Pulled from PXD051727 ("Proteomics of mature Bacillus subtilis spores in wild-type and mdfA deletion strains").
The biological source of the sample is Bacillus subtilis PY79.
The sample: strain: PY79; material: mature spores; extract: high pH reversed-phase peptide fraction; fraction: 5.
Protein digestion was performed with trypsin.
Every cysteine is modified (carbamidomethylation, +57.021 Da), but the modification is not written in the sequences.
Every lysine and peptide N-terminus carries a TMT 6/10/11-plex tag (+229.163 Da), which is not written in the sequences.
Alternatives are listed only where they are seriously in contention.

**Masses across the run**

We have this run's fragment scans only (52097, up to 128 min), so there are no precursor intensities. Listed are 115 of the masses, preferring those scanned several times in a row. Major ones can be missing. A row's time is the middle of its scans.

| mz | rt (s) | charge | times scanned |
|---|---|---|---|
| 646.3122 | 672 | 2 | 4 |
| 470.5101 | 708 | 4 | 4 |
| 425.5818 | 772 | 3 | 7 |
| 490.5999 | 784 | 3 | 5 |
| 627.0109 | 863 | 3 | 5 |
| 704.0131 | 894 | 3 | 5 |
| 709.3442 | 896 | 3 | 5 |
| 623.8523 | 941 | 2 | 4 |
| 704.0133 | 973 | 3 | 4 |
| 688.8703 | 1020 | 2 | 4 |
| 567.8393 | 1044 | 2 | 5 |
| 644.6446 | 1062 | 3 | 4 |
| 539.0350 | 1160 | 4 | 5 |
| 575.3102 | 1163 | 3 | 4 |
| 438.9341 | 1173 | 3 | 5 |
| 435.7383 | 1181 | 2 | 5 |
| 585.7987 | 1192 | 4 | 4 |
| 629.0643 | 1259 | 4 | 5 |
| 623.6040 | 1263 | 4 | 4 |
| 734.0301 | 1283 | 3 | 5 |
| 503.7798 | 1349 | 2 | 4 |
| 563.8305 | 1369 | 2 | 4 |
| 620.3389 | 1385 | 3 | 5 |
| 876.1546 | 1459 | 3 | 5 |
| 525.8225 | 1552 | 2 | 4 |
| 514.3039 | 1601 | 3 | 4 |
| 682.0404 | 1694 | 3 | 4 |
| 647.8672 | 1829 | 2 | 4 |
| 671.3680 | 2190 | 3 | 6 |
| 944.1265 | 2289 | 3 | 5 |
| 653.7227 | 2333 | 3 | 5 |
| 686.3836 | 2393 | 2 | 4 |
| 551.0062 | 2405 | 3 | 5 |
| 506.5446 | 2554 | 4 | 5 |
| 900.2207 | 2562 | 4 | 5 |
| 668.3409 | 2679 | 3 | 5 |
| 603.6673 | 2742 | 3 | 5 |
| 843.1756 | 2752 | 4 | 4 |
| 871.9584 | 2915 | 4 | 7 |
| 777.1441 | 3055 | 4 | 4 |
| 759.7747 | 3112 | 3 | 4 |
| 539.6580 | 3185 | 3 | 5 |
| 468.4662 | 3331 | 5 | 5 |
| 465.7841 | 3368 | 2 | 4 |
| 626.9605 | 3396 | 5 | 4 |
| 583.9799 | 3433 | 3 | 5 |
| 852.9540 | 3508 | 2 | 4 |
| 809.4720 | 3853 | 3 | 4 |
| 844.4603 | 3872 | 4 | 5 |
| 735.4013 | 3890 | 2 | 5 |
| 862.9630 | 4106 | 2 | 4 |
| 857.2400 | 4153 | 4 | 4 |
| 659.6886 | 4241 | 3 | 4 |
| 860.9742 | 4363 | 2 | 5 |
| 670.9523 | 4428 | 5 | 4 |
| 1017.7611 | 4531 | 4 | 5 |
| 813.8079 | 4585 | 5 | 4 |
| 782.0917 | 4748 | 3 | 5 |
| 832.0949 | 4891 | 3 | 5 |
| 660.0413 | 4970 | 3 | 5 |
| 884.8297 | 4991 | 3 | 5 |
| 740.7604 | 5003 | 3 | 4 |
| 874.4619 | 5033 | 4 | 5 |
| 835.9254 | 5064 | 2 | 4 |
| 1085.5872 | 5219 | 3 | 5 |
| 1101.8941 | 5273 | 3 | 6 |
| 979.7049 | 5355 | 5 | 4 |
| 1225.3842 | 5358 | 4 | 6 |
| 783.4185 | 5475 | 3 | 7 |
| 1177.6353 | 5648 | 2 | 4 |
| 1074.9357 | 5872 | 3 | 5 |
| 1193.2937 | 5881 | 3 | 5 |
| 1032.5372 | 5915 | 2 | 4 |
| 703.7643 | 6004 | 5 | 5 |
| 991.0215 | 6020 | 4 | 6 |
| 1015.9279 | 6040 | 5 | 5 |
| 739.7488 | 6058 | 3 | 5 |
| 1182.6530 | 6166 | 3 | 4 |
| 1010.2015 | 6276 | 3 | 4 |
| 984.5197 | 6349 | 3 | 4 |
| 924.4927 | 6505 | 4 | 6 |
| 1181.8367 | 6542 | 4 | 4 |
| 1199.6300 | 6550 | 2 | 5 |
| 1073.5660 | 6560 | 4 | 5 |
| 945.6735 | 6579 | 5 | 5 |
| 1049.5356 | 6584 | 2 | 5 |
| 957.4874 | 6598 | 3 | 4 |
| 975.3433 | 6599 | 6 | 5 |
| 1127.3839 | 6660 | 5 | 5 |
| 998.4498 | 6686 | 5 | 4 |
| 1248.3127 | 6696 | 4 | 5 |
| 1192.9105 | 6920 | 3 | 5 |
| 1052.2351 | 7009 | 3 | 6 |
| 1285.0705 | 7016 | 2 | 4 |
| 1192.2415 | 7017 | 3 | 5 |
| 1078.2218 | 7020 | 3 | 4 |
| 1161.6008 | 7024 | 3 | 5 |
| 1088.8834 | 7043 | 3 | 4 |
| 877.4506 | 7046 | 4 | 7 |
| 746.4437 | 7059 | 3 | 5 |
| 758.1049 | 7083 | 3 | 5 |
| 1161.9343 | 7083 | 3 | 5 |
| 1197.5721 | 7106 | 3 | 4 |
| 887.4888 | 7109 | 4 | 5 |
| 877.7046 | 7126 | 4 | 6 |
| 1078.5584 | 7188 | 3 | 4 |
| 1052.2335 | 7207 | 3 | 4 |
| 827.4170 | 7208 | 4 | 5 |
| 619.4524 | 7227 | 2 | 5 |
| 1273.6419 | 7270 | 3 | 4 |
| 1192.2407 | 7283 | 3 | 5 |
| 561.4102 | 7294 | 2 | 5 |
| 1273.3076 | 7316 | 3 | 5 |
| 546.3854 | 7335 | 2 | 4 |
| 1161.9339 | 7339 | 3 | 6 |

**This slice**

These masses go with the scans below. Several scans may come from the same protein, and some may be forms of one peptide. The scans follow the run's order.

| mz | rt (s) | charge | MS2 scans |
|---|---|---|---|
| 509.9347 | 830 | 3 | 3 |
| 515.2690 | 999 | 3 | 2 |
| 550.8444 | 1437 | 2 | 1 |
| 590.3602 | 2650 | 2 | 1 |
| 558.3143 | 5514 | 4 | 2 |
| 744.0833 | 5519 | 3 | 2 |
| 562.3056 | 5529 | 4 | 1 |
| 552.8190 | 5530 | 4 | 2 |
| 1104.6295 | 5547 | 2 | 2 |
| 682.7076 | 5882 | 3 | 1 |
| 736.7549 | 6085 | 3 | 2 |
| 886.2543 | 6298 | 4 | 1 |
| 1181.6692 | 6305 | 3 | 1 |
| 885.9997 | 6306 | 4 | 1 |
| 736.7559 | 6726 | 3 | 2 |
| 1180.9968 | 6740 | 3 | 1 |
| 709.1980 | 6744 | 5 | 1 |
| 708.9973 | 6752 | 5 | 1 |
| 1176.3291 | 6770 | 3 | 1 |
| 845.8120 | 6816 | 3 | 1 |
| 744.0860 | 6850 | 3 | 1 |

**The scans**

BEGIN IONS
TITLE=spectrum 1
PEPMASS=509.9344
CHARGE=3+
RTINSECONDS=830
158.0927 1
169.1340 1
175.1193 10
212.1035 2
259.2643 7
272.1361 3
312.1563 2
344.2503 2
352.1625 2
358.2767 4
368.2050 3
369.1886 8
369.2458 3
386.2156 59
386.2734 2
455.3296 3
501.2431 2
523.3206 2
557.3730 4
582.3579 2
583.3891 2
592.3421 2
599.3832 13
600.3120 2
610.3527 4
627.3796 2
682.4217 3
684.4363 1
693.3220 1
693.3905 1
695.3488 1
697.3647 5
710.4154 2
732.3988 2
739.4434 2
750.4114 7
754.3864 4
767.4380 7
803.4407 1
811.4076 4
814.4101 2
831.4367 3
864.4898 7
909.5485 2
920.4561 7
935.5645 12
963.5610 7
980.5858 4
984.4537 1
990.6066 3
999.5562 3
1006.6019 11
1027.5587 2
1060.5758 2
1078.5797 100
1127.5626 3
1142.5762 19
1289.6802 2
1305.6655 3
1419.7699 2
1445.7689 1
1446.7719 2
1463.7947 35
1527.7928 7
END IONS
Ranking:
1) RPGSM[+15.9949]GPVDPNR [secure, 99%]
From: Large ribosomal subunit protein uL3 (rplC, P42920)
Annotated peaks: 158.0927 is y1-NH3, 175.1193 is y1, 272.1361 is y2-NH3, 312.1563 is internal-PVD, 358.2767 is a1, 368.2050 is y3-H2O, 369.1886 is y3-NH3, 386.2156 is y3, 386.2734 is b1, 455.3296 is a2, 501.2431 is y4, 523.3206 is b3-NH3, 599.3832 is a4, 600.3120 is y5, 610.3527 is b4-NH3, 627.3796 is b4, 697.3647 is y6, 710.4154 is b5-CH4SO, 754.3864 is y7, 767.4380 is b6-CH4SO, 803.4407 is a6, 814.4101 is b6-NH3, 831.4367 is b6, 864.4898 is b7-CH4SO, 963.5610 is b8-CH4SO, 1027.5587 is b8, 1142.5762 is b9, 1289.6802 is b11-CH4SO, 1527.7928 is precursor

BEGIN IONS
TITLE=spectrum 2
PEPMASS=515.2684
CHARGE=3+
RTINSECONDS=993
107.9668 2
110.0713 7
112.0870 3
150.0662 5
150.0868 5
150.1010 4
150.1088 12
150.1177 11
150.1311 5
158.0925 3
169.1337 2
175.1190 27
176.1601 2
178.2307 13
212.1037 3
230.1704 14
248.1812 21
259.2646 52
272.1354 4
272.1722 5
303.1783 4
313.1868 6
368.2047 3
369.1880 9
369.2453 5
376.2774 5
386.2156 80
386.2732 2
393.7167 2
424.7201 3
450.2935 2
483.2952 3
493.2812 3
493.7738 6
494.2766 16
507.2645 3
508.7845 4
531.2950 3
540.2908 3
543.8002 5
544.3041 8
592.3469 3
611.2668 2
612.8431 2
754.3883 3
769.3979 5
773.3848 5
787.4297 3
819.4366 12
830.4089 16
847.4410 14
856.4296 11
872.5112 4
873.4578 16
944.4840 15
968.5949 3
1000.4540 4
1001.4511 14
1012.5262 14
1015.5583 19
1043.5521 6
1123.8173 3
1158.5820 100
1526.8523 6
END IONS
Compared with scan 1, this peptide measures about 16.00 Da heavier. The peaks in common include that scan's b1, y1, y3 and y7. Moved by the same mass: that scan's b6 to 847.4410, b8 to 1043.5521, b9 to 1158.5820.
Ranking:
1) RP[+15.9949]GSM[+15.9949]GPVDPNR [favoured, 70%]
From: Large ribosomal subunit protein uL3 (rplC, P42920), if the peptide is right
Annotated peaks: 112.0870 is immonium R-NH3, 158.0925 is y1-NH3, 175.1190 is y1, 212.1037 is internal-PN, 230.1704 is cleaved tag, 272.1354 is y2-NH3, 313.1868 is b4-H2O^2, 368.2047 is y3-H2O, 369.1880 is y3-NH3, 386.2156 is y3, 386.2732 is b1, 754.3883 is y7, 773.3848 is b5-NH3, 819.4366 is a6, 830.4089 is b6-NH3, 847.4410 is b6, 944.4840 is b7, 1015.5583 is a8, 1043.5521 is b8, 1158.5820 is b9

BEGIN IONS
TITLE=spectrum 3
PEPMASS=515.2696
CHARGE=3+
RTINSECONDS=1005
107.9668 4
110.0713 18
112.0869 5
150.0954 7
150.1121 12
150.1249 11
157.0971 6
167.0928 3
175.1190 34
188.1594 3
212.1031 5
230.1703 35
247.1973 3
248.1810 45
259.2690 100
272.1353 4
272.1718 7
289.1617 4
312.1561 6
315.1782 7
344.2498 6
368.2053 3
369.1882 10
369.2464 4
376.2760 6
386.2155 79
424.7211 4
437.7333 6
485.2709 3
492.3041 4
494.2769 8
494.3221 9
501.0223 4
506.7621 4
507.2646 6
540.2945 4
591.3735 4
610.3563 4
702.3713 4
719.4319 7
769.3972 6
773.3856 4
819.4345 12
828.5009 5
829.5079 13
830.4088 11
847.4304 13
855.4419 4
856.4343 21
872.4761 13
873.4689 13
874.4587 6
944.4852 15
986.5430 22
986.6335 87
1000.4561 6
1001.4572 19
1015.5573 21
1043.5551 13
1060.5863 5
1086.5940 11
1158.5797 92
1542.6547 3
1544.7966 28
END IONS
Compared with scan 1, this peptide measures about 16.01 Da heavier. Recurring here: that scan's y1 and y3. Shifted by that mass: that scan's b6 to 847.4304, b8 to 1043.5551, b9 to 1158.5797.
Ranking:
1) RP[+15.9949]GSM[+15.9949]GPVDPNR [uncertain, 60%]
From: Large ribosomal subunit protein uL3 (rplC, P42920), if the peptide is right
Annotated peaks: 112.0869 is immonium R-NH3, 175.1190 is y1, 230.1703 is cleaved tag, 272.1353 is y2-NH3, 289.1617 is y2, 312.1561 is internal-PVD, 368.2053 is y3-H2O, 369.1882 is y3-NH3, 386.2155 is y3, 773.3856 is b5-NH3, 819.4345 is a6, 830.4088 is b6-NH3, 847.4304 is b6, 944.4852 is b7, 1015.5573 is a8, 1043.5551 is b8, 1158.5797 is b9

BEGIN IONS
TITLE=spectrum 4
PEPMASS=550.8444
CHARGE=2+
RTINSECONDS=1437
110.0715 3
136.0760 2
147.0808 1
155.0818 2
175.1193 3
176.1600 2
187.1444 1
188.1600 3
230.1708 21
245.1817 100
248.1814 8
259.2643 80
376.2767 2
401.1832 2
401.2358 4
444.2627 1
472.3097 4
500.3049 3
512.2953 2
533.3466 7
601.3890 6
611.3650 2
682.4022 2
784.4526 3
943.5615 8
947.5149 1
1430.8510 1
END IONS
Ranking:
1) GNVPGAK [probable, 90%]
From: Large ribosomal subunit protein uL3 (rplC, P42920)
Annotated peaks: 230.1708 is cleaved tag, 376.2767 is y1, 401.2358 is b2, 472.3097 is a3, 500.3049 is b3, 601.3890 is y4

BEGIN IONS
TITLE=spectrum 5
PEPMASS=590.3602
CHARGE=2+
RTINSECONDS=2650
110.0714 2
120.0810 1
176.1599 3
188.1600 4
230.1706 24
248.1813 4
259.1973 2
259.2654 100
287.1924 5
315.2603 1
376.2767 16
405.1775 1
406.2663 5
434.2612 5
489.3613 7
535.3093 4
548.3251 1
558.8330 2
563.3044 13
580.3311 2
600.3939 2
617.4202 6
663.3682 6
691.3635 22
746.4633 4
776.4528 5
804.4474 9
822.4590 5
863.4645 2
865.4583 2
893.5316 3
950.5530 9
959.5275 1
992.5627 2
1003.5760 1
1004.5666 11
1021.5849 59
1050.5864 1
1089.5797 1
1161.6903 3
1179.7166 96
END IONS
Ranking:
1) GFQ[+0.9840]GAIK [secure, 99%]
From: Large ribosomal subunit protein uL3 (rplC, P42920)
Annotated peaks: 120.0810 is immonium F, 230.1706 is cleaved tag, 259.1973 is a1, 287.1924 is b1, 376.2767 is y1, 405.1775 is internal-FQ[+0.9840]GA, 406.2663 is a2, 434.2612 is b2, 489.3613 is y2, 535.3093 is a3, 563.3044 is b3, 600.3939 is y4-NH3, 617.4202 is y4, 663.3682 is a5, 691.3635 is b5, 746.4633 is y5, 776.4528 is a6, 804.4474 is b6, 893.5316 is y6, 1179.7166 is precursor

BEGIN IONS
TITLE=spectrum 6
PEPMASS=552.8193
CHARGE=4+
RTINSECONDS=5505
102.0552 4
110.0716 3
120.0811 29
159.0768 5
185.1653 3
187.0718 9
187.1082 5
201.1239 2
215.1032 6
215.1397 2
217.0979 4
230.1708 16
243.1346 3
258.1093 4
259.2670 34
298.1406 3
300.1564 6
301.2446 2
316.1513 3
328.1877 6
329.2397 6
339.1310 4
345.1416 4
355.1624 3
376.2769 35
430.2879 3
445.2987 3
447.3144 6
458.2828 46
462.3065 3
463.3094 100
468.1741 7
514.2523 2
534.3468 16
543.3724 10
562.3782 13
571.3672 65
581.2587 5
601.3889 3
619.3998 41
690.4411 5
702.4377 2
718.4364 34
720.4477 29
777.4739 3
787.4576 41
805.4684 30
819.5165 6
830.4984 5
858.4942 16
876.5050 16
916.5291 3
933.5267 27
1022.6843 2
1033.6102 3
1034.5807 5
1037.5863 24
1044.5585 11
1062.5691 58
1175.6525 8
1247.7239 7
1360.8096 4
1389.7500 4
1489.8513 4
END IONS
Ranking:
1) VEIFSAGEIVDVTGVSK [secure, 99%]
From: Large ribosomal subunit protein uL3 (rplC, P42920)
Annotated peaks: 102.0552 is immonium E, 120.0811 is immonium F, 159.0768 is internal-SA, 187.0718 is internal-GE, 187.1082 is internal-VS, 201.1239 is internal-VT, 215.1032 is internal-VD, 215.1397 is internal-EI-CO, 230.1708 is cleaved tag, 243.1346 is internal-EI, 258.1093 is internal-AGE, 298.1406 is internal-DVT-H2O, 300.1564 is internal-GEI, 301.2446 is a1, 316.1513 is internal-DVT, 328.1877 is internal-IVD, 329.2397 is b1, 345.1416 is internal-SAGE, 376.2769 is y1, 430.2879 is a2, 445.2987 is y2-H2O, 458.2828 is b2, 463.3094 is y2, 543.3724 is a3, 562.3782 is y3, 571.3672 is b3, 601.3889 is y4-H2O, 619.3998 is y4, 690.4411 is a4, 702.4377 is y5-H2O, 718.4364 is b4, 720.4477 is y5, 777.4739 is a5, 787.4576 is b5-H2O, 805.4684 is b5, 819.5165 is y6, 858.4942 is b6-H2O, 876.5050 is b6, 916.5291 is y7-H2O, 933.5267 is b7, 1033.6102 is y8, 1034.5807 is a8, 1044.5585 is b8-H2O, 1062.5691 is b8, 1175.6525 is b9, 1389.7500 is b11

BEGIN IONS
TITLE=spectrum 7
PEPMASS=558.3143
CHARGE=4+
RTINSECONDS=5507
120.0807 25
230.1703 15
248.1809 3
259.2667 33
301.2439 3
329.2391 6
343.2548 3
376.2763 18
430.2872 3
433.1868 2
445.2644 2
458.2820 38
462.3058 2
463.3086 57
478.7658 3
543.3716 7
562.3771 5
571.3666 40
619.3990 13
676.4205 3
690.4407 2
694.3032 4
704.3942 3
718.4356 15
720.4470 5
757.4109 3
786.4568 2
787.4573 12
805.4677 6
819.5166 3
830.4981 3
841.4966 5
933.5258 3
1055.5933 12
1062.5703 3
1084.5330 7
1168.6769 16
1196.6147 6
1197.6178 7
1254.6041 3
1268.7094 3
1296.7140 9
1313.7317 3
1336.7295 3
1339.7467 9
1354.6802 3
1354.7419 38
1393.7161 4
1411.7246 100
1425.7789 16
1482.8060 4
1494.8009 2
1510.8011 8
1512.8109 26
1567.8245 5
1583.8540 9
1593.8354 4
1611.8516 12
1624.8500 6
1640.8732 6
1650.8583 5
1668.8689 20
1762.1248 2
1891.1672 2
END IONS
Against scan 6, this peptide measures about 21.98 Da heavier. Shared peaks include that scan's b7, b8, y1, y2, y3, y4, y5 and y6. Moved by the same mass: that scan's b11 to 1411.7246, y8 to 1055.5933.
Ranking:
1) VEIFSAGEIVDVTGVSK plus a sodium ion in place of a proton (+21.982 Da), site not determined [probable, 90%]
From: Large ribosomal subunit protein uL3 (rplC, P42920)
Annotated peaks: 120.0807 is immonium F, 230.1703 is cleaved tag, 301.2439 is a1, 329.2391 is b1, 376.2763 is y1, 430.2872 is a2, 458.2820 is b2, 463.3086 is y2, 478.7658 is y7^2, 543.3716 is a3, 562.3771 is y3, 571.3666 is b3, 619.3990 is y4, 690.4407 is a4, 704.3942 is y12-H2O^2, 718.4356 is b4, 720.4470 is y5, 787.4573 is b5-H2O, 805.4677 is b5, 819.5166 is y6, 933.5258 is b7, 1055.5933 is y8, 1062.5703 is b8, 1168.6769 is y9, 1336.7295 is y11-H2O, 1354.7419 is y11, 1393.7161 is b11-H2O, 1411.7246 is b11, 1425.7789 is y12, 1482.8060 is a12, 1494.8009 is y13-H2O, 1510.8011 is b12, 1512.8109 is y13, 1583.8540 is a13, 1593.8354 is b13-H2O, 1611.8516 is b13, 1640.8732 is a14, 1650.8583 is b14-H2O, 1668.8689 is b14

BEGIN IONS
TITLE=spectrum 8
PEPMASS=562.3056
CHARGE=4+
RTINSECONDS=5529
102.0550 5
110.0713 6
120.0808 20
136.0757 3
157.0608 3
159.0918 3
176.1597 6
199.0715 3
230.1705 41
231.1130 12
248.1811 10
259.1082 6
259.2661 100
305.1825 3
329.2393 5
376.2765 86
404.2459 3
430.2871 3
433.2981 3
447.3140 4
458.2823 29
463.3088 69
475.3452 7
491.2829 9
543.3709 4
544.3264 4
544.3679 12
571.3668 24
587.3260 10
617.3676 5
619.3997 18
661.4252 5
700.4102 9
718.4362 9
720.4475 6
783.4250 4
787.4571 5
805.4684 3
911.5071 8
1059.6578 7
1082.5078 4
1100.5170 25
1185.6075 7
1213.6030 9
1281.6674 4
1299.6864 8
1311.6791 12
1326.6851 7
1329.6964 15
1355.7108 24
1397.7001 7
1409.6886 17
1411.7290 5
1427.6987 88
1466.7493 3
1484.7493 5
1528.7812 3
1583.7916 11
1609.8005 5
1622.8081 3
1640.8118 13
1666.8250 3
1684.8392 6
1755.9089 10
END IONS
Relative to scan 6, this peptide measures about 37.95 Da heavier. Recurring here: that scan's b2, b3, b4, b5, y1, y2, y4 and y5. Shifted by that mass: that scan's b8 to 1100.5170, b9 to 1213.6030, b11 to 1427.6987.
Ranking:
1) VEIFSAGEIVDVTGVSK and a calcium ion in place of two protons (+37.947 Da), position not fixed by the fragments [probable, 90%]
From: Large ribosomal subunit protein uL3 (rplC, P42920)
Annotated peaks: 102.0550 is immonium E, 120.0808 is immonium F, 230.1705 is cleaved tag, 329.2393 is b1, 376.2765 is y1, 430.2871 is a2, 458.2823 is b2, 463.3088 is y2, 543.3709 is a3, 544.3679 is y3-H2O, 571.3668 is b3, 619.3997 is y4, 718.4362 is b4, 720.4475 is y5, 787.4571 is b5-H2O, 805.4684 is b5, 1082.5078 is b8-H2O, 1100.5170 is b8, 1185.6075 is a9, 1213.6030 is b9, 1409.6886 is b11-H2O, 1427.6987 is b11, 1528.7812 is y13, 1609.8005 is b13-H2O, 1666.8250 is b14-H2O, 1684.8392 is b14

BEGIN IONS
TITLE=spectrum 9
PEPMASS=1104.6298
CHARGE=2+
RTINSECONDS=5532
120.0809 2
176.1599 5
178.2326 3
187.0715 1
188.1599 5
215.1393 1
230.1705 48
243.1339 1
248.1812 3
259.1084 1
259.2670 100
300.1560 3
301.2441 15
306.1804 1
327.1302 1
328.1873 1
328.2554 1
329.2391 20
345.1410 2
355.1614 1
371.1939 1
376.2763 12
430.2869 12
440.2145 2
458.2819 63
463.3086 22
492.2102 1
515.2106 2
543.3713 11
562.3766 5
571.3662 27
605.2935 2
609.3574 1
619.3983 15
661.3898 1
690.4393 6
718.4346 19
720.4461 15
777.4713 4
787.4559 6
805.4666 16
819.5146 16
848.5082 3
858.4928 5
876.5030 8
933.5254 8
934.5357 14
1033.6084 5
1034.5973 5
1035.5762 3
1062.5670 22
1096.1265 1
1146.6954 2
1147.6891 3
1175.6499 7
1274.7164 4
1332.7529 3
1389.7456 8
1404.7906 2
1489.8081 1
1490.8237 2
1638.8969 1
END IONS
The same neutral mass as scan 6, in a different charge state and at about the same time. Recurring here: that scan's b11, y1, y2, y3, y4, y5, y6 and y8.
Ranking:
1) VEIFSAGEIVDVTGVSK [secure, 99%]
From: Large ribosomal subunit protein uL3 (rplC, P42920)
Annotated peaks: 120.0809 is immonium F, 187.0715 is internal-GE, 215.1393 is internal-EI-CO, 230.1705 is cleaved tag, 243.1339 is internal-EI, 300.1560 is internal-GEI, 301.2441 is a1, 328.1873 is internal-IVD, 329.2391 is b1, 345.1410 is internal-SAGE, 371.1939 is internal-AGEI, 376.2763 is y1, 430.2869 is a2, 458.2819 is b2, 463.3086 is y2, 543.3713 is a3, 562.3766 is y3, 571.3662 is b3, 619.3983 is y4, 690.4393 is a4, 718.4346 is b4, 720.4461 is y5, 777.4713 is a5, 787.4559 is b5-H2O, 805.4666 is b5, 819.5146 is y6, 848.5082 is a6, 858.4928 is b6-H2O, 876.5030 is b6, 933.5254 is b7, 934.5357 is y7, 1033.6084 is y8, 1062.5670 is b8, 1096.1265 is precursor-NH3^2, 1146.6954 is y9, 1175.6499 is b9, 1274.7164 is b10, 1332.7529 is y11, 1389.7456 is b11, 1490.8237 is y13

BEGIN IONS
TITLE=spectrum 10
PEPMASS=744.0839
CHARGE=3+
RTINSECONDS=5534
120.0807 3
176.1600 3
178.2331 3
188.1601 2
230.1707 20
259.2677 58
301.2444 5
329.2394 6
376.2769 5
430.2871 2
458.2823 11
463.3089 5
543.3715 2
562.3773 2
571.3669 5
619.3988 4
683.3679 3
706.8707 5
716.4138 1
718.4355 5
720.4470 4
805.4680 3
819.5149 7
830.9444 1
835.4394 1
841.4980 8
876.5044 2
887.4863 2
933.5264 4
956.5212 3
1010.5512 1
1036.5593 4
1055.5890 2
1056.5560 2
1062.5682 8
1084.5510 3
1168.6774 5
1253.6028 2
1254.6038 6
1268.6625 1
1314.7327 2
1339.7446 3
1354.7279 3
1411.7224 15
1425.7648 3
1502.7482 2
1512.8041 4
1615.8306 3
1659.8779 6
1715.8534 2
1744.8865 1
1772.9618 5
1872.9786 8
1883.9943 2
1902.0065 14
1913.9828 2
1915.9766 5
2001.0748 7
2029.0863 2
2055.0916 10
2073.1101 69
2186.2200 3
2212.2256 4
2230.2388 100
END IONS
The same neutral mass as scan 7, in a different charge state and at about the same time. Recurring here: scan 7's y2, y3, y4, y5, y6, y8, y9 and y13.
Ranking:
1) VEIFSAGEIVDVTGVSK with a sodium ion in place of a proton (+21.982 Da) (unlocalised) [probable, 90%]
From: Large ribosomal subunit protein uL3 (rplC, P42920)
Annotated peaks: 120.0807 is immonium F, 230.1707 is cleaved tag, 301.2444 is a1, 329.2394 is b1, 376.2769 is y1, 430.2871 is a2, 458.2823 is b2, 463.3089 is y2, 543.3715 is a3, 562.3773 is y3, 571.3669 is b3, 619.3988 is y4, 718.4355 is b4, 720.4470 is y5, 805.4680 is b5, 819.5149 is y6, 876.5044 is b6, 933.5264 is b7, 956.5212 is y7, 1055.5890 is y8, 1062.5682 is b8, 1168.6774 is y9, 1411.7224 is b11, 1512.8041 is y13, 1659.8779 is y14, 1772.9618 is y15, 1883.9943 is y16-H2O, 1902.0065 is y16, 2230.2388 is precursor

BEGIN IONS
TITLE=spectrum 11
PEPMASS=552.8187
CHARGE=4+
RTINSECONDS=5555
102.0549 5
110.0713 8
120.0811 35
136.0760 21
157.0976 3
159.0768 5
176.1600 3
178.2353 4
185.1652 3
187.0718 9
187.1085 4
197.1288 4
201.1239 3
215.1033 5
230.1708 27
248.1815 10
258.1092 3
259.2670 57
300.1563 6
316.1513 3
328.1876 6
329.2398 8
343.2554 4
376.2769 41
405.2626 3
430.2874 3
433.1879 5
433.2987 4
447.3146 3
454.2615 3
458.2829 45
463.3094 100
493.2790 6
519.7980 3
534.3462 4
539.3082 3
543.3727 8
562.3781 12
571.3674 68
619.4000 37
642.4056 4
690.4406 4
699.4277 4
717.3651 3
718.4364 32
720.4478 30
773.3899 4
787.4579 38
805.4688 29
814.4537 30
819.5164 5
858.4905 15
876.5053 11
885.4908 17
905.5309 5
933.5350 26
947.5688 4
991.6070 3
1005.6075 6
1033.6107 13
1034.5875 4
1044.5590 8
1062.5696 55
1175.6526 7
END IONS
Same neutral mass as scan 9, in a different charge state and at about the same time. Recurring here: that scan's b9, y1, y2, y3, y4, y5, y6 and y8.
Ranking:
1) VEIFSAGEIVDVTGVSK [secure, 99%]
From: Large ribosomal subunit protein uL3 (rplC, P42920)
Annotated peaks: 102.0549 is immonium E, 120.0811 is immonium F, 157.0976 is internal-GV, 159.0768 is internal-SA, 187.0718 is internal-GE, 187.1085 is internal-VS, 201.1239 is internal-VT, 215.1033 is internal-VD, 230.1708 is cleaved tag, 258.1092 is internal-AGE, 300.1563 is internal-GEI, 316.1513 is internal-DVT, 328.1876 is internal-IVD, 329.2398 is b1, 376.2769 is y1, 430.2874 is a2, 458.2829 is b2, 463.3094 is y2, 543.3727 is a3, 562.3781 is y3, 571.3674 is b3, 619.4000 is y4, 690.4406 is a4, 718.4364 is b4, 720.4478 is y5, 787.4579 is b5-H2O, 805.4688 is b5, 819.5164 is y6, 858.4905 is b6-H2O, 876.5053 is b6, 905.5309 is a7, 933.5350 is b7, 1033.6107 is y8, 1044.5590 is b8-H2O, 1062.5696 is b8, 1175.6526 is b9

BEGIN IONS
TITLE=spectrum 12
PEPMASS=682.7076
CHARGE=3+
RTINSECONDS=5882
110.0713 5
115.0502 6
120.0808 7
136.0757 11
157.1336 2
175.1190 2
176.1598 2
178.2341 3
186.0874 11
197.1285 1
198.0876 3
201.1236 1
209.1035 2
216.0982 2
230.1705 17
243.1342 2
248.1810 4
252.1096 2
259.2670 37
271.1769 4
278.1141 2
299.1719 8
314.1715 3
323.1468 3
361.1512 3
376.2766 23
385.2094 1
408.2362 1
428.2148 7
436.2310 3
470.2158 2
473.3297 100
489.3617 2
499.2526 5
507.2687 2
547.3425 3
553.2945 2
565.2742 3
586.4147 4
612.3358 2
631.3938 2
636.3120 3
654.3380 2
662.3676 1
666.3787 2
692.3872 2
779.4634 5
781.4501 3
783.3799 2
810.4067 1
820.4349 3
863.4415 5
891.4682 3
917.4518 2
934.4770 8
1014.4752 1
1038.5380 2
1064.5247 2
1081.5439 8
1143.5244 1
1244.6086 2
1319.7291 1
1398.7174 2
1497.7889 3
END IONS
Ranking: unidentified

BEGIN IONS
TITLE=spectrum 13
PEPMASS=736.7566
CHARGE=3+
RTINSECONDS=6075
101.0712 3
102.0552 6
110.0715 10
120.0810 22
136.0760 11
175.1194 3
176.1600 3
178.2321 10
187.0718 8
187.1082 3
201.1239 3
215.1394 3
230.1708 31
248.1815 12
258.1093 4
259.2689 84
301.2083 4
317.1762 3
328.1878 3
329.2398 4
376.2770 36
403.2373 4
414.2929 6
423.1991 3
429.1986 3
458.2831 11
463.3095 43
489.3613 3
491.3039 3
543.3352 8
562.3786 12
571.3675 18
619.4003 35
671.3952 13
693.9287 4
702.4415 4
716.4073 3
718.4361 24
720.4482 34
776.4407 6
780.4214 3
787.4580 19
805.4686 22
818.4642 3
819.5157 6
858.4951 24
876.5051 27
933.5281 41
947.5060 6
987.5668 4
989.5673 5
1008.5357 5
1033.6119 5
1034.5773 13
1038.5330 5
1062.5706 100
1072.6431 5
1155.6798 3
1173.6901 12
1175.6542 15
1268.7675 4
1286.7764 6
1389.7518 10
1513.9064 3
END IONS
Same neutral mass as scan 6, in a different charge state, but 9 min later. Shared peaks include scan 6's b11, y1, y2, y3, y4, y5, y6 and y8.
Ranking:
1) VEIFSAGEIVDVTGVSK [secure, 99%]
From: Large ribosomal subunit protein uL3 (rplC, P42920)
Annotated peaks: 102.0552 is immonium E, 120.0810 is immonium F, 187.0718 is internal-GE, 187.1082 is internal-VS, 201.1239 is internal-VT, 230.1708 is cleaved tag, 258.1093 is internal-AGE, 328.1878 is internal-IVD, 329.2398 is b1, 376.2770 is y1, 458.2831 is b2, 463.3095 is y2, 562.3786 is y3, 571.3675 is b3, 619.4003 is y4, 702.4415 is y5-H2O, 718.4361 is b4, 720.4482 is y5, 787.4580 is b5-H2O, 805.4686 is b5, 819.5157 is y6, 858.4951 is b6-H2O, 876.5051 is b6, 933.5281 is b7, 1033.6119 is y8, 1034.5773 is a8, 1062.5706 is b8, 1175.6542 is b9, 1389.7518 is b11

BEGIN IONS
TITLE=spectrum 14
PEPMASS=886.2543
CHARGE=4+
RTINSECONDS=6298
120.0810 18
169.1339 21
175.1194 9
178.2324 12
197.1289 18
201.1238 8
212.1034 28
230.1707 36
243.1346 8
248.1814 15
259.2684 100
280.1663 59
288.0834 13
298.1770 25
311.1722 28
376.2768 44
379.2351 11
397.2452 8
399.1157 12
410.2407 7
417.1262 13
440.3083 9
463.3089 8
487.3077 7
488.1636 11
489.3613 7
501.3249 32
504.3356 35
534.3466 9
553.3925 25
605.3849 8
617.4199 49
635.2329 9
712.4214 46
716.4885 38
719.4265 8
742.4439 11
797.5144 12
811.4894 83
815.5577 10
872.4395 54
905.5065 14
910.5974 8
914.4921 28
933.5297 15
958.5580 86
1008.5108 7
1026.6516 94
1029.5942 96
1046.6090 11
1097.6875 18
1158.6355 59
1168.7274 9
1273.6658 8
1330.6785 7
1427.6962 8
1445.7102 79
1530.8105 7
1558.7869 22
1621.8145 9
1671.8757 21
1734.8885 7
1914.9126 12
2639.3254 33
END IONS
Ranking:
1) IGM[+15.9949]TQVFAENGDLIPVTVIEAAPNVVLQK isolated at M+1 [probable, 85%]
From: Large ribosomal subunit protein uL3 (rplC, P42920)
Annotated peaks: 120.0810 is immonium F, 230.1707 is cleaved tag, 280.1663 is internal-PVT-H2O, 298.1770 is internal-PVT, 311.1722 is internal-PNV, 376.2768 is y1, 397.2452 is internal-PVTV, 410.2407 is internal-PNVV, 487.3077 is y2-NH3, 504.3356 is y2, 617.4199 is y3, 712.4214 is b5-CH4SO, 716.4885 is y4, 811.4894 is b6-CH4SO, 815.5577 is y5, 958.5580 is b7-CH4SO, 1026.6516 is y7, 1029.5942 is b8-CH4SO, 1097.6875 is y8, 1158.6355 is b9-CH4SO, 1168.7274 is y9, 1621.8145 is b13, 1734.8885 is b14

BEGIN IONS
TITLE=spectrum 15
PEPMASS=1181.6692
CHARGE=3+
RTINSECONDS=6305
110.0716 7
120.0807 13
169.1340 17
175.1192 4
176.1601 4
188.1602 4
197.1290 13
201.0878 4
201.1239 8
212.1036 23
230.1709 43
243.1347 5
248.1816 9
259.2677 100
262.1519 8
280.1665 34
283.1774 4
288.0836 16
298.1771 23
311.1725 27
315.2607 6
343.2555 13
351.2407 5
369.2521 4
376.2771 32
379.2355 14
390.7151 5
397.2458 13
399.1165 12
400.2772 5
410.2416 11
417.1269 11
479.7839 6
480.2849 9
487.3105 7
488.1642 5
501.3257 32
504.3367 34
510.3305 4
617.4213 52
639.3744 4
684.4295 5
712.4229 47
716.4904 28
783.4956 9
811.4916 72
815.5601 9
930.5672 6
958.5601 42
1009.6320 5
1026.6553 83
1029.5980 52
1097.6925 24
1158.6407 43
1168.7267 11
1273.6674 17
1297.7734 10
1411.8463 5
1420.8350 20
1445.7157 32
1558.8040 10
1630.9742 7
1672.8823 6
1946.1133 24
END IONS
Ranking:
1) IGM[+15.9949]TQVFAENGDLIPVTVIEAAPNVVLQK isolated at M+2 [favoured, 70%]
2) IGM[+15.9949]TQVFAEN[+0.9840]GDLIPVTVIEAAPNVVLQK isolated at M+1 [outside chance, 15%]
Deamidation and a 13C precursor both add about 1 Da.
From: Large ribosomal subunit protein uL3 (rplC, P42920)
Annotated peaks, taking the likeliest candidate: 120.0807 is immonium F, 230.1709 is cleaved tag, 280.1665 is internal-PVT-H2O, 298.1771 is internal-PVT, 311.1725 is internal-PNV, 315.2607 is a1, 343.2555 is b1, 376.2771 is y1, 397.2458 is internal-PVTV, 400.2772 is b2, 410.2416 is internal-PNVV, 487.3105 is y2-NH3, 504.3367 is y2, 510.3305 is internal-PVTVI, 617.4213 is y3, 639.3744 is internal-PVTVIE, 712.4229 is b5-CH4SO, 716.4904 is y4, 811.4916 is b6-CH4SO, 815.5601 is y5, 958.5601 is b7-CH4SO, 1009.6320 is y7-NH3, 1026.6553 is y7, 1029.5980 is b8-CH4SO, 1097.6925 is y8, 1158.6407 is b9-CH4SO, 1168.7267 is y9, 1297.7734 is y10

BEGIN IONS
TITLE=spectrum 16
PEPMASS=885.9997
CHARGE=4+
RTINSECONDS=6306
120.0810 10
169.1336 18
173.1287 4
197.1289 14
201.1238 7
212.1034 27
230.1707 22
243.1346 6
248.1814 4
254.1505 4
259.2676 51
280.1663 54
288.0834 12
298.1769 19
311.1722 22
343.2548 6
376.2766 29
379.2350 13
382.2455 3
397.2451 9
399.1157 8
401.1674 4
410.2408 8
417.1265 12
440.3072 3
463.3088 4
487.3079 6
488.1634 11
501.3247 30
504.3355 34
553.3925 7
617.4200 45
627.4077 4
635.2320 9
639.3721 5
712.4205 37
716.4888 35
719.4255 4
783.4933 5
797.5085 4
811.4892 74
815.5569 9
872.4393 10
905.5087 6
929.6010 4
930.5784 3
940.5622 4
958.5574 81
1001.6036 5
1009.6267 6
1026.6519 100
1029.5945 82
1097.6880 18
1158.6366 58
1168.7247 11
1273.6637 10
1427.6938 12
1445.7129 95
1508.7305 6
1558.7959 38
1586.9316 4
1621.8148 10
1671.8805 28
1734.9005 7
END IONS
Ranking:
1) IGM[+15.9949]TQVFAENGDLIPVTVIEAAPNVVLQK [probable, 90%]
From: Large ribosomal subunit protein uL3 (rplC, P42920)
Annotated peaks: 120.0810 is immonium F, 230.1707 is cleaved tag, 280.1663 is internal-PVT-H2O, 298.1769 is internal-PVT, 311.1722 is internal-PNV, 343.2548 is b1, 376.2766 is y1, 397.2451 is internal-PVTV, 410.2408 is internal-PNVV, 487.3079 is y2-NH3, 504.3355 is y2, 617.4200 is y3, 639.3721 is internal-PVTVIE, 712.4205 is b5-CH4SO, 716.4888 is y4, 811.4892 is b6-CH4SO, 815.5569 is y5, 929.6010 is y6, 958.5574 is b7-CH4SO, 1009.6267 is y7-NH3, 1026.6519 is y7, 1029.5945 is b8-CH4SO, 1097.6880 is y8, 1158.6366 is b9-CH4SO, 1168.7247 is y9, 1508.7305 is b12, 1621.8148 is b13, 1734.9005 is b14

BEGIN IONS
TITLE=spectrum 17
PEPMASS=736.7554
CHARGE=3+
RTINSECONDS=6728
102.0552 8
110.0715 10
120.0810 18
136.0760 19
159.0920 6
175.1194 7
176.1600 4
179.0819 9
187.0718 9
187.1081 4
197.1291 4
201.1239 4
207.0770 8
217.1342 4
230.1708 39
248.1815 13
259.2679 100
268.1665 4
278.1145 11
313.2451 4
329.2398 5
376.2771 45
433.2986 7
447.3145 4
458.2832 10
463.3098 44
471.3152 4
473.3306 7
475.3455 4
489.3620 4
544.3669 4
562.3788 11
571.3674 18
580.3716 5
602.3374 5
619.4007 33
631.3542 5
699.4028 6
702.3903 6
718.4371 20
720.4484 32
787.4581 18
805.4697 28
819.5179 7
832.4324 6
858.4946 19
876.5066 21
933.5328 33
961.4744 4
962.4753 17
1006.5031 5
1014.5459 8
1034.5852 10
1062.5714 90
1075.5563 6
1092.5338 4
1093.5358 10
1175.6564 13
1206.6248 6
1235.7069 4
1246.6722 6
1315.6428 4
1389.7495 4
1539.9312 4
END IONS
The same neutral mass as scan 9, at another charge, but 20 min later. Recurring here: that scan's b9, b11, y1, y2, y3, y4, y5 and y6.
Ranking:
1) VEIFSAGEIVDVTGVSK [secure, 99%]
From: Large ribosomal subunit protein uL3 (rplC, P42920)
Annotated peaks: 102.0552 is immonium E, 120.0810 is immonium F, 187.0718 is internal-GE, 187.1081 is internal-VS, 201.1239 is internal-VT, 230.1708 is cleaved tag, 329.2398 is b1, 376.2771 is y1, 458.2832 is b2, 463.3098 is y2, 544.3669 is y3-H2O, 562.3788 is y3, 571.3674 is b3, 619.4007 is y4, 718.4371 is b4, 720.4484 is y5, 787.4581 is b5-H2O, 805.4697 is b5, 819.5179 is y6, 858.4946 is b6-H2O, 876.5066 is b6, 933.5328 is b7, 1062.5714 is b8, 1175.6564 is b9, 1389.7495 is b11

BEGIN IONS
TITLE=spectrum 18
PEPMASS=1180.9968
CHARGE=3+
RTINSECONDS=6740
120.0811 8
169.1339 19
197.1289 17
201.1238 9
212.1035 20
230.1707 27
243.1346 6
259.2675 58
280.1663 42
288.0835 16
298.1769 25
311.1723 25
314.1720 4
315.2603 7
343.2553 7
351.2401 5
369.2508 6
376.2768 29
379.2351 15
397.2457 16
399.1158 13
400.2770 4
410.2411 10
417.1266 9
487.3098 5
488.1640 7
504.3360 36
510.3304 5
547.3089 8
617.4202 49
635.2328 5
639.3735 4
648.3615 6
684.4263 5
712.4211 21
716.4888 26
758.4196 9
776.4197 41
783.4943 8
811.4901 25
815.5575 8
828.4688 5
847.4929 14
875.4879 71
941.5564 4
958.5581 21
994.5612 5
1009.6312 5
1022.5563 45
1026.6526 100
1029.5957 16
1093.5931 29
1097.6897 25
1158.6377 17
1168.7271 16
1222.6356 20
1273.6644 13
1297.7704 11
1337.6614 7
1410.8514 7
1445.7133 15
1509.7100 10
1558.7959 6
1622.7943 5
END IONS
Same neutral mass as scan 16, in a different charge state, but 7 min later. Recurring here: that scan's y1, y2, y3, y4, y5, y7, y8 and y9.
Ranking:
1) IGM[+15.9949]TQVFAENGDLIPVTVIEAAPNVVLQK [secure, 99%]
From: Large ribosomal subunit protein uL3 (rplC, P42920)
Annotated peaks: 120.0811 is immonium F, 169.1339 is internal-PV-CO, 197.1289 is internal-PV, 201.1238 is internal-VT, 212.1035 is internal-PN, 230.1707 is cleaved tag, 243.1346 is internal-IE, 280.1663 is internal-PVT-H2O, 298.1769 is internal-PVT, 311.1723 is internal-PNV, 314.1720 is internal-IEA, 315.2603 is a1, 343.2553 is b1, 376.2768 is y1, 397.2457 is internal-PVTV, 400.2770 is b2, 410.2411 is internal-PNVV, 487.3098 is y2-NH3, 504.3360 is y2, 510.3304 is internal-PVTVI, 547.3089 is b3, 617.4202 is y3, 639.3735 is internal-PVTVIE, 648.3615 is b4, 712.4211 is b5-CH4SO, 716.4888 is y4, 776.4197 is b5, 811.4901 is b6-CH4SO, 815.5575 is y5, 847.4929 is a6, 875.4879 is b6, 958.5581 is b7-CH4SO, 994.5612 is a7, 1009.6312 is y7-NH3, 1022.5563 is b7, 1026.6526 is y7, 1029.5957 is b8-CH4SO, 1093.5931 is b8, 1097.6897 is y8, 1158.6377 is b9-CH4SO, 1168.7271 is y9, 1222.6356 is b9, 1297.7704 is y10, 1410.8514 is y11

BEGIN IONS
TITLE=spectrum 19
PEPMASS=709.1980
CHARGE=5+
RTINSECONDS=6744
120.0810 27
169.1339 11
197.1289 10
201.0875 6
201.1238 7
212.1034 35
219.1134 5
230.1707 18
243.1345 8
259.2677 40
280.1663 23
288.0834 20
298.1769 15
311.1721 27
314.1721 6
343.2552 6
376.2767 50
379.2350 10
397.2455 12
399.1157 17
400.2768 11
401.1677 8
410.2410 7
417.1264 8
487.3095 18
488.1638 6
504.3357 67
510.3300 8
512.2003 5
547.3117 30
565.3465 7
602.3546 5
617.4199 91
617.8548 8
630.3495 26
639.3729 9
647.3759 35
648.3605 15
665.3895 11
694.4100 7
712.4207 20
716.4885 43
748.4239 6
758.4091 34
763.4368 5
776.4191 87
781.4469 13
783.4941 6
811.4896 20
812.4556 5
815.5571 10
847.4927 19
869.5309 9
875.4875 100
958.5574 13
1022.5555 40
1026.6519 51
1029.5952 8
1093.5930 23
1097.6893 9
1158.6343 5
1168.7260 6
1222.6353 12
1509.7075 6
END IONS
Relative to scan 16, the neutral mass is about 0.98 Da heavier. The peaks in common include that scan's y1, y2, y3, y4, y5, y7, y8 and y9. Moved by the same mass: that scan's b12 to 1509.7075.
Ranking:
1) IGM[+15.9949]TQVFAEN[+0.9840]GDLIPVTVIEAAPNVVLQK [probable, 90%]
From: Large ribosomal subunit protein uL3 (rplC, P42920)
Annotated peaks: 120.0810 is immonium F, 169.1339 is internal-PV-CO, 197.1289 is internal-PV, 201.0875 is internal-AE, 201.1238 is internal-VT, 212.1034 is internal-PN, 219.1134 is internal-FA, 230.1707 is cleaved tag, 243.1345 is internal-IE, 280.1663 is internal-PVT-H2O, 288.0834 is internal-N[+0.9840]GD, 298.1769 is internal-PVT, 311.1721 is internal-PNV, 314.1721 is internal-IEA, 343.2552 is b1, 376.2767 is y1, 397.2455 is internal-PVTV, 400.2768 is b2, 401.1677 is internal-N[+0.9840]GDL, 410.2410 is internal-PNVV, 417.1264 is internal-EN[+0.9840]GD, 487.3095 is y2-NH3, 504.3357 is y2, 510.3300 is internal-PVTVI, 547.3117 is b3, 617.4199 is y3, 630.3495 is b4-H2O, 639.3729 is internal-PVTVIE, 648.3605 is b4, 712.4207 is b5-CH4SO, 716.4885 is y4, 748.4239 is a5, 758.4091 is b5-H2O, 776.4191 is b5, 811.4896 is b6-CH4SO, 815.5571 is y5, 847.4927 is a6, 875.4875 is b6, 958.5574 is b7-CH4SO, 1022.5555 is b7, 1026.6519 is y7, 1029.5952 is b8-CH4SO, 1093.5930 is b8, 1097.6893 is y8, 1158.6343 is b9-CH4SO, 1168.7260 is y9, 1222.6353 is b9, 1509.7075 is b12

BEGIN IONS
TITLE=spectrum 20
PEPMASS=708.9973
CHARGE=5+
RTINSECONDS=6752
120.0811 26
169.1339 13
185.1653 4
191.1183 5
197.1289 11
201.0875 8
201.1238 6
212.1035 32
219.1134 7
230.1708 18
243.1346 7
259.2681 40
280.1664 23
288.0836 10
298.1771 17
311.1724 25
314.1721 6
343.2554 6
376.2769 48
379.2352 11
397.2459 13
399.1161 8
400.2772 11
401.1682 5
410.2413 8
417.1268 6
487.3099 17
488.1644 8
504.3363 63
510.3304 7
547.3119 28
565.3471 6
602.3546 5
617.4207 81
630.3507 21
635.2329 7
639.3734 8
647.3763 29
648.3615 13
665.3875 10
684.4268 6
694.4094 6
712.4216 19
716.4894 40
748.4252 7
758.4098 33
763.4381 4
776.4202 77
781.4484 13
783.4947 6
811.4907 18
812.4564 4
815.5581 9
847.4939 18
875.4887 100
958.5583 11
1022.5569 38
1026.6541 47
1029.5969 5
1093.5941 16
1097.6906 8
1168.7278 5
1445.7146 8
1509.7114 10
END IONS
Same neutral mass as scan 18, in a different charge state and at about the same time. Shared peaks include scan 18's y1, y2, y3, y4, y5, y7, y8 and y9.
Ranking:
1) IGM[+15.9949]TQVFAENGDLIPVTVIEAAPNVVLQK [probable, 90%]
From: Large ribosomal subunit protein uL3 (rplC, P42920)
Annotated peaks: 120.0811 is immonium F, 169.1339 is internal-PV-CO, 191.1183 is internal-FA-CO, 197.1289 is internal-PV, 201.0875 is internal-AE, 201.1238 is internal-VT, 212.1035 is internal-PN, 219.1134 is internal-FA, 230.1708 is cleaved tag, 243.1346 is internal-IE, 280.1664 is internal-PVT-H2O, 298.1771 is internal-PVT, 311.1724 is internal-PNV, 314.1721 is internal-IEA, 343.2554 is b1, 376.2769 is y1, 397.2459 is internal-PVTV, 400.2772 is b2, 410.2413 is internal-PNVV, 487.3099 is y2-NH3, 504.3363 is y2, 510.3304 is internal-PVTVI, 547.3119 is b3, 617.4207 is y3, 630.3507 is b4-H2O, 639.3734 is internal-PVTVIE, 648.3615 is b4, 712.4216 is b5-CH4SO, 716.4894 is y4, 748.4252 is a5, 758.4098 is b5-H2O, 776.4202 is b5, 811.4907 is b6-CH4SO, 815.5581 is y5, 847.4939 is a6, 875.4887 is b6, 958.5583 is b7-CH4SO, 1022.5569 is b7, 1026.6541 is y7, 1029.5969 is b8-CH4SO, 1093.5941 is b8, 1097.6906 is y8, 1168.7278 is y9

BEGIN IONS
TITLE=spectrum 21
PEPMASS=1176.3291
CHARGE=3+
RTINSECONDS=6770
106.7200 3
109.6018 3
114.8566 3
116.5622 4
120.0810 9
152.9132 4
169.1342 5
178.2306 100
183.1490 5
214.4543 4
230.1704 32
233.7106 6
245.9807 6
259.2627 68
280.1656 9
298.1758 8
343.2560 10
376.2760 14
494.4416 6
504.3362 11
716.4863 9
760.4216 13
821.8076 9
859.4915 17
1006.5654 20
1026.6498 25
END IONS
Ranking:
1) IGMTQVFAEN[+0.9840]GDLIPVTVIEAAPNVVLQK isolated at M+1 [favoured, 80%]
2) IGMTQVFAENGDLIPVTVIEAAPNVVLQK isolated at M+2 [outside chance, 10%]
Deamidation and a 13C precursor both add about 1 Da.
From: Large ribosomal subunit protein uL3 (rplC, P42920)
Annotated peaks, taking the likeliest candidate: 120.0810 is immonium F, 230.1704 is cleaved tag, 280.1656 is internal-PVT-H2O, 298.1758 is internal-PVT, 343.2560 is b1, 376.2760 is y1, 504.3362 is y2, 716.4863 is y4, 760.4216 is b5, 859.4915 is b6, 1006.5654 is b7, 1026.6498 is y7

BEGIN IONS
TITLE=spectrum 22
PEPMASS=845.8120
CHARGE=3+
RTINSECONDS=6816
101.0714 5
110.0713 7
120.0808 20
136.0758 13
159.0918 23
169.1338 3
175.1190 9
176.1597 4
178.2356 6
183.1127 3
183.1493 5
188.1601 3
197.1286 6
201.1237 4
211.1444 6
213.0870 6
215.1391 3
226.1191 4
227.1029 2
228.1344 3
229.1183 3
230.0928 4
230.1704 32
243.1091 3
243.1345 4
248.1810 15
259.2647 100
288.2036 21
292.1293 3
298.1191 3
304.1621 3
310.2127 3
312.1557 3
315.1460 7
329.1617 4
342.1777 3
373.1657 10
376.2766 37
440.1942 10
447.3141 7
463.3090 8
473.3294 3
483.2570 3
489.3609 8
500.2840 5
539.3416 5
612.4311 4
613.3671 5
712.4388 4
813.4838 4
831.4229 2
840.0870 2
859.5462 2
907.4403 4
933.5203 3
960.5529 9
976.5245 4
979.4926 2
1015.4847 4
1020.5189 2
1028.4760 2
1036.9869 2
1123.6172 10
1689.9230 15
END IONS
Ranking: no peptide assigned

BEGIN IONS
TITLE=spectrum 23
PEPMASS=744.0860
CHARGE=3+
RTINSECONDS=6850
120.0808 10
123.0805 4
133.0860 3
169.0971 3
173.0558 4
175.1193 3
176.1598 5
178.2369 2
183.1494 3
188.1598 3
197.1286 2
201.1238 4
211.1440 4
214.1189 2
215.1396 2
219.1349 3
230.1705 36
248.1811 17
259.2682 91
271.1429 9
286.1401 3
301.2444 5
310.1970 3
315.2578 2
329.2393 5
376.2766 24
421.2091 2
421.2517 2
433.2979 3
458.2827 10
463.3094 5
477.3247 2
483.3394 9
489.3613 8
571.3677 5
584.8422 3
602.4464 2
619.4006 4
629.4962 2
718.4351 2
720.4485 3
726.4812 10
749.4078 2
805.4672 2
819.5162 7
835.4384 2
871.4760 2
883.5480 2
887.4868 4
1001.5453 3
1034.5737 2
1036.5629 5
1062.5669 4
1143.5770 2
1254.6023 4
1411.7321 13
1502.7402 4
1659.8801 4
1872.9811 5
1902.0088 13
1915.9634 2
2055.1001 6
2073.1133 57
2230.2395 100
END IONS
Same precursor as scan 10, but 22 min later. The peaks in common include scan 10's b11, y1, y2, y4, y5, y6, y14 and y16.
Ranking:
1) VEIFSAGEIVDVTGVSK + a sodium ion in place of a proton (+21.982 Da) (site open) [probable, 90%]
From: Large ribosomal subunit protein uL3 (rplC, P42920)
Annotated peaks: 120.0808 is immonium F, 230.1705 is cleaved tag, 301.2444 is a1, 329.2393 is b1, 376.2766 is y1, 458.2827 is b2, 463.3094 is y2, 571.3677 is b3, 584.8422 is y9^2, 619.4006 is y4, 718.4351 is b4, 720.4485 is y5, 805.4672 is b5, 819.5162 is y6, 1034.5737 is a8, 1062.5669 is b8, 1411.7321 is b11, 1659.8801 is y14, 1902.0088 is y16, 2230.2395 is precursor

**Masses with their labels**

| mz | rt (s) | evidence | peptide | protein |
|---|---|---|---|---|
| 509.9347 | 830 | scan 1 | RPGSM[+15.9949]GPVDPNR | rplC |
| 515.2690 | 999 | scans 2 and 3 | RP[+15.9949]GSM[+15.9949]GPVDPNR (uncertain) | rplC, if the peptide is right |
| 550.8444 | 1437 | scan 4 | GNVPGAK | rplC |
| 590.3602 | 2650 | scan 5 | GFQ[+0.9840]GAIK | rplC |
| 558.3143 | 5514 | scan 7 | VEIFSAGEIVDVTGVSK plus a sodium ion in place of a proton (+21.982 Da), site not determined | rplC |
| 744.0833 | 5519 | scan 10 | VEIFSAGEIVDVTGVSK with a sodium ion in place of a proton (+21.982 Da) (unlocalised) | rplC |
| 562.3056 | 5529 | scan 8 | VEIFSAGEIVDVTGVSK with a calcium ion in place of two protons (+37.947 Da); the site is not settled | rplC |
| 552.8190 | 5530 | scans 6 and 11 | VEIFSAGEIVDVTGVSK | rplC |
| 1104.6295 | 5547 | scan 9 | VEIFSAGEIVDVTGVSK | rplC |
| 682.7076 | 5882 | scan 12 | unassigned | - |
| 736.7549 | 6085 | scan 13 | VEIFSAGEIVDVTGVSK | rplC |
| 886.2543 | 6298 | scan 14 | IGM[+15.9949]TQVFAENGDLIPVTVIEAAPNVVLQK isolated at M+1 | rplC |
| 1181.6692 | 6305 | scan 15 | IGM[+15.9949]TQVFAENGDLIPVTVIEAAPNVVLQK isolated at M+2 (uncertain) | rplC |
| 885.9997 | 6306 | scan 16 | IGM[+15.9949]TQVFAENGDLIPVTVIEAAPNVVLQK | rplC |
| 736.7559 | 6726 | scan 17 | VEIFSAGEIVDVTGVSK | rplC |
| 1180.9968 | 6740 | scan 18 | IGM[+15.9949]TQVFAENGDLIPVTVIEAAPNVVLQK | rplC |
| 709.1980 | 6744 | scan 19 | IGM[+15.9949]TQVFAEN[+0.9840]GDLIPVTVIEAAPNVVLQK | rplC |
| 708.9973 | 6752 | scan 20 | IGM[+15.9949]TQVFAENGDLIPVTVIEAAPNVVLQK | rplC |
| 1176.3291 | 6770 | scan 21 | IGMTQVFAEN[+0.9840]GDLIPVTVIEAAPNVVLQK isolated at M+1 (uncertain) | rplC |
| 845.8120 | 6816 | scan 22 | unassigned | - |
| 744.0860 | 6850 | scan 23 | VEIFSAGEIVDVTGVSK + a sodium ion in place of a proton (+21.982 Da) (site open) | rplC |

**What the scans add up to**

- Scans 1, 4, 5, 6, 7, 8, 9, 10, 11, 13, 14, 15, 16, 17, 18, 19, 20, 21 and 23: 5 peptides of Large ribosomal subunit protein uL3 (rplC, P42920). These scans cover residues 10-38, 99-115, 118-124, 142-153 and 190-196 of its 209 residues. Scans 2 and 3 may belong here too.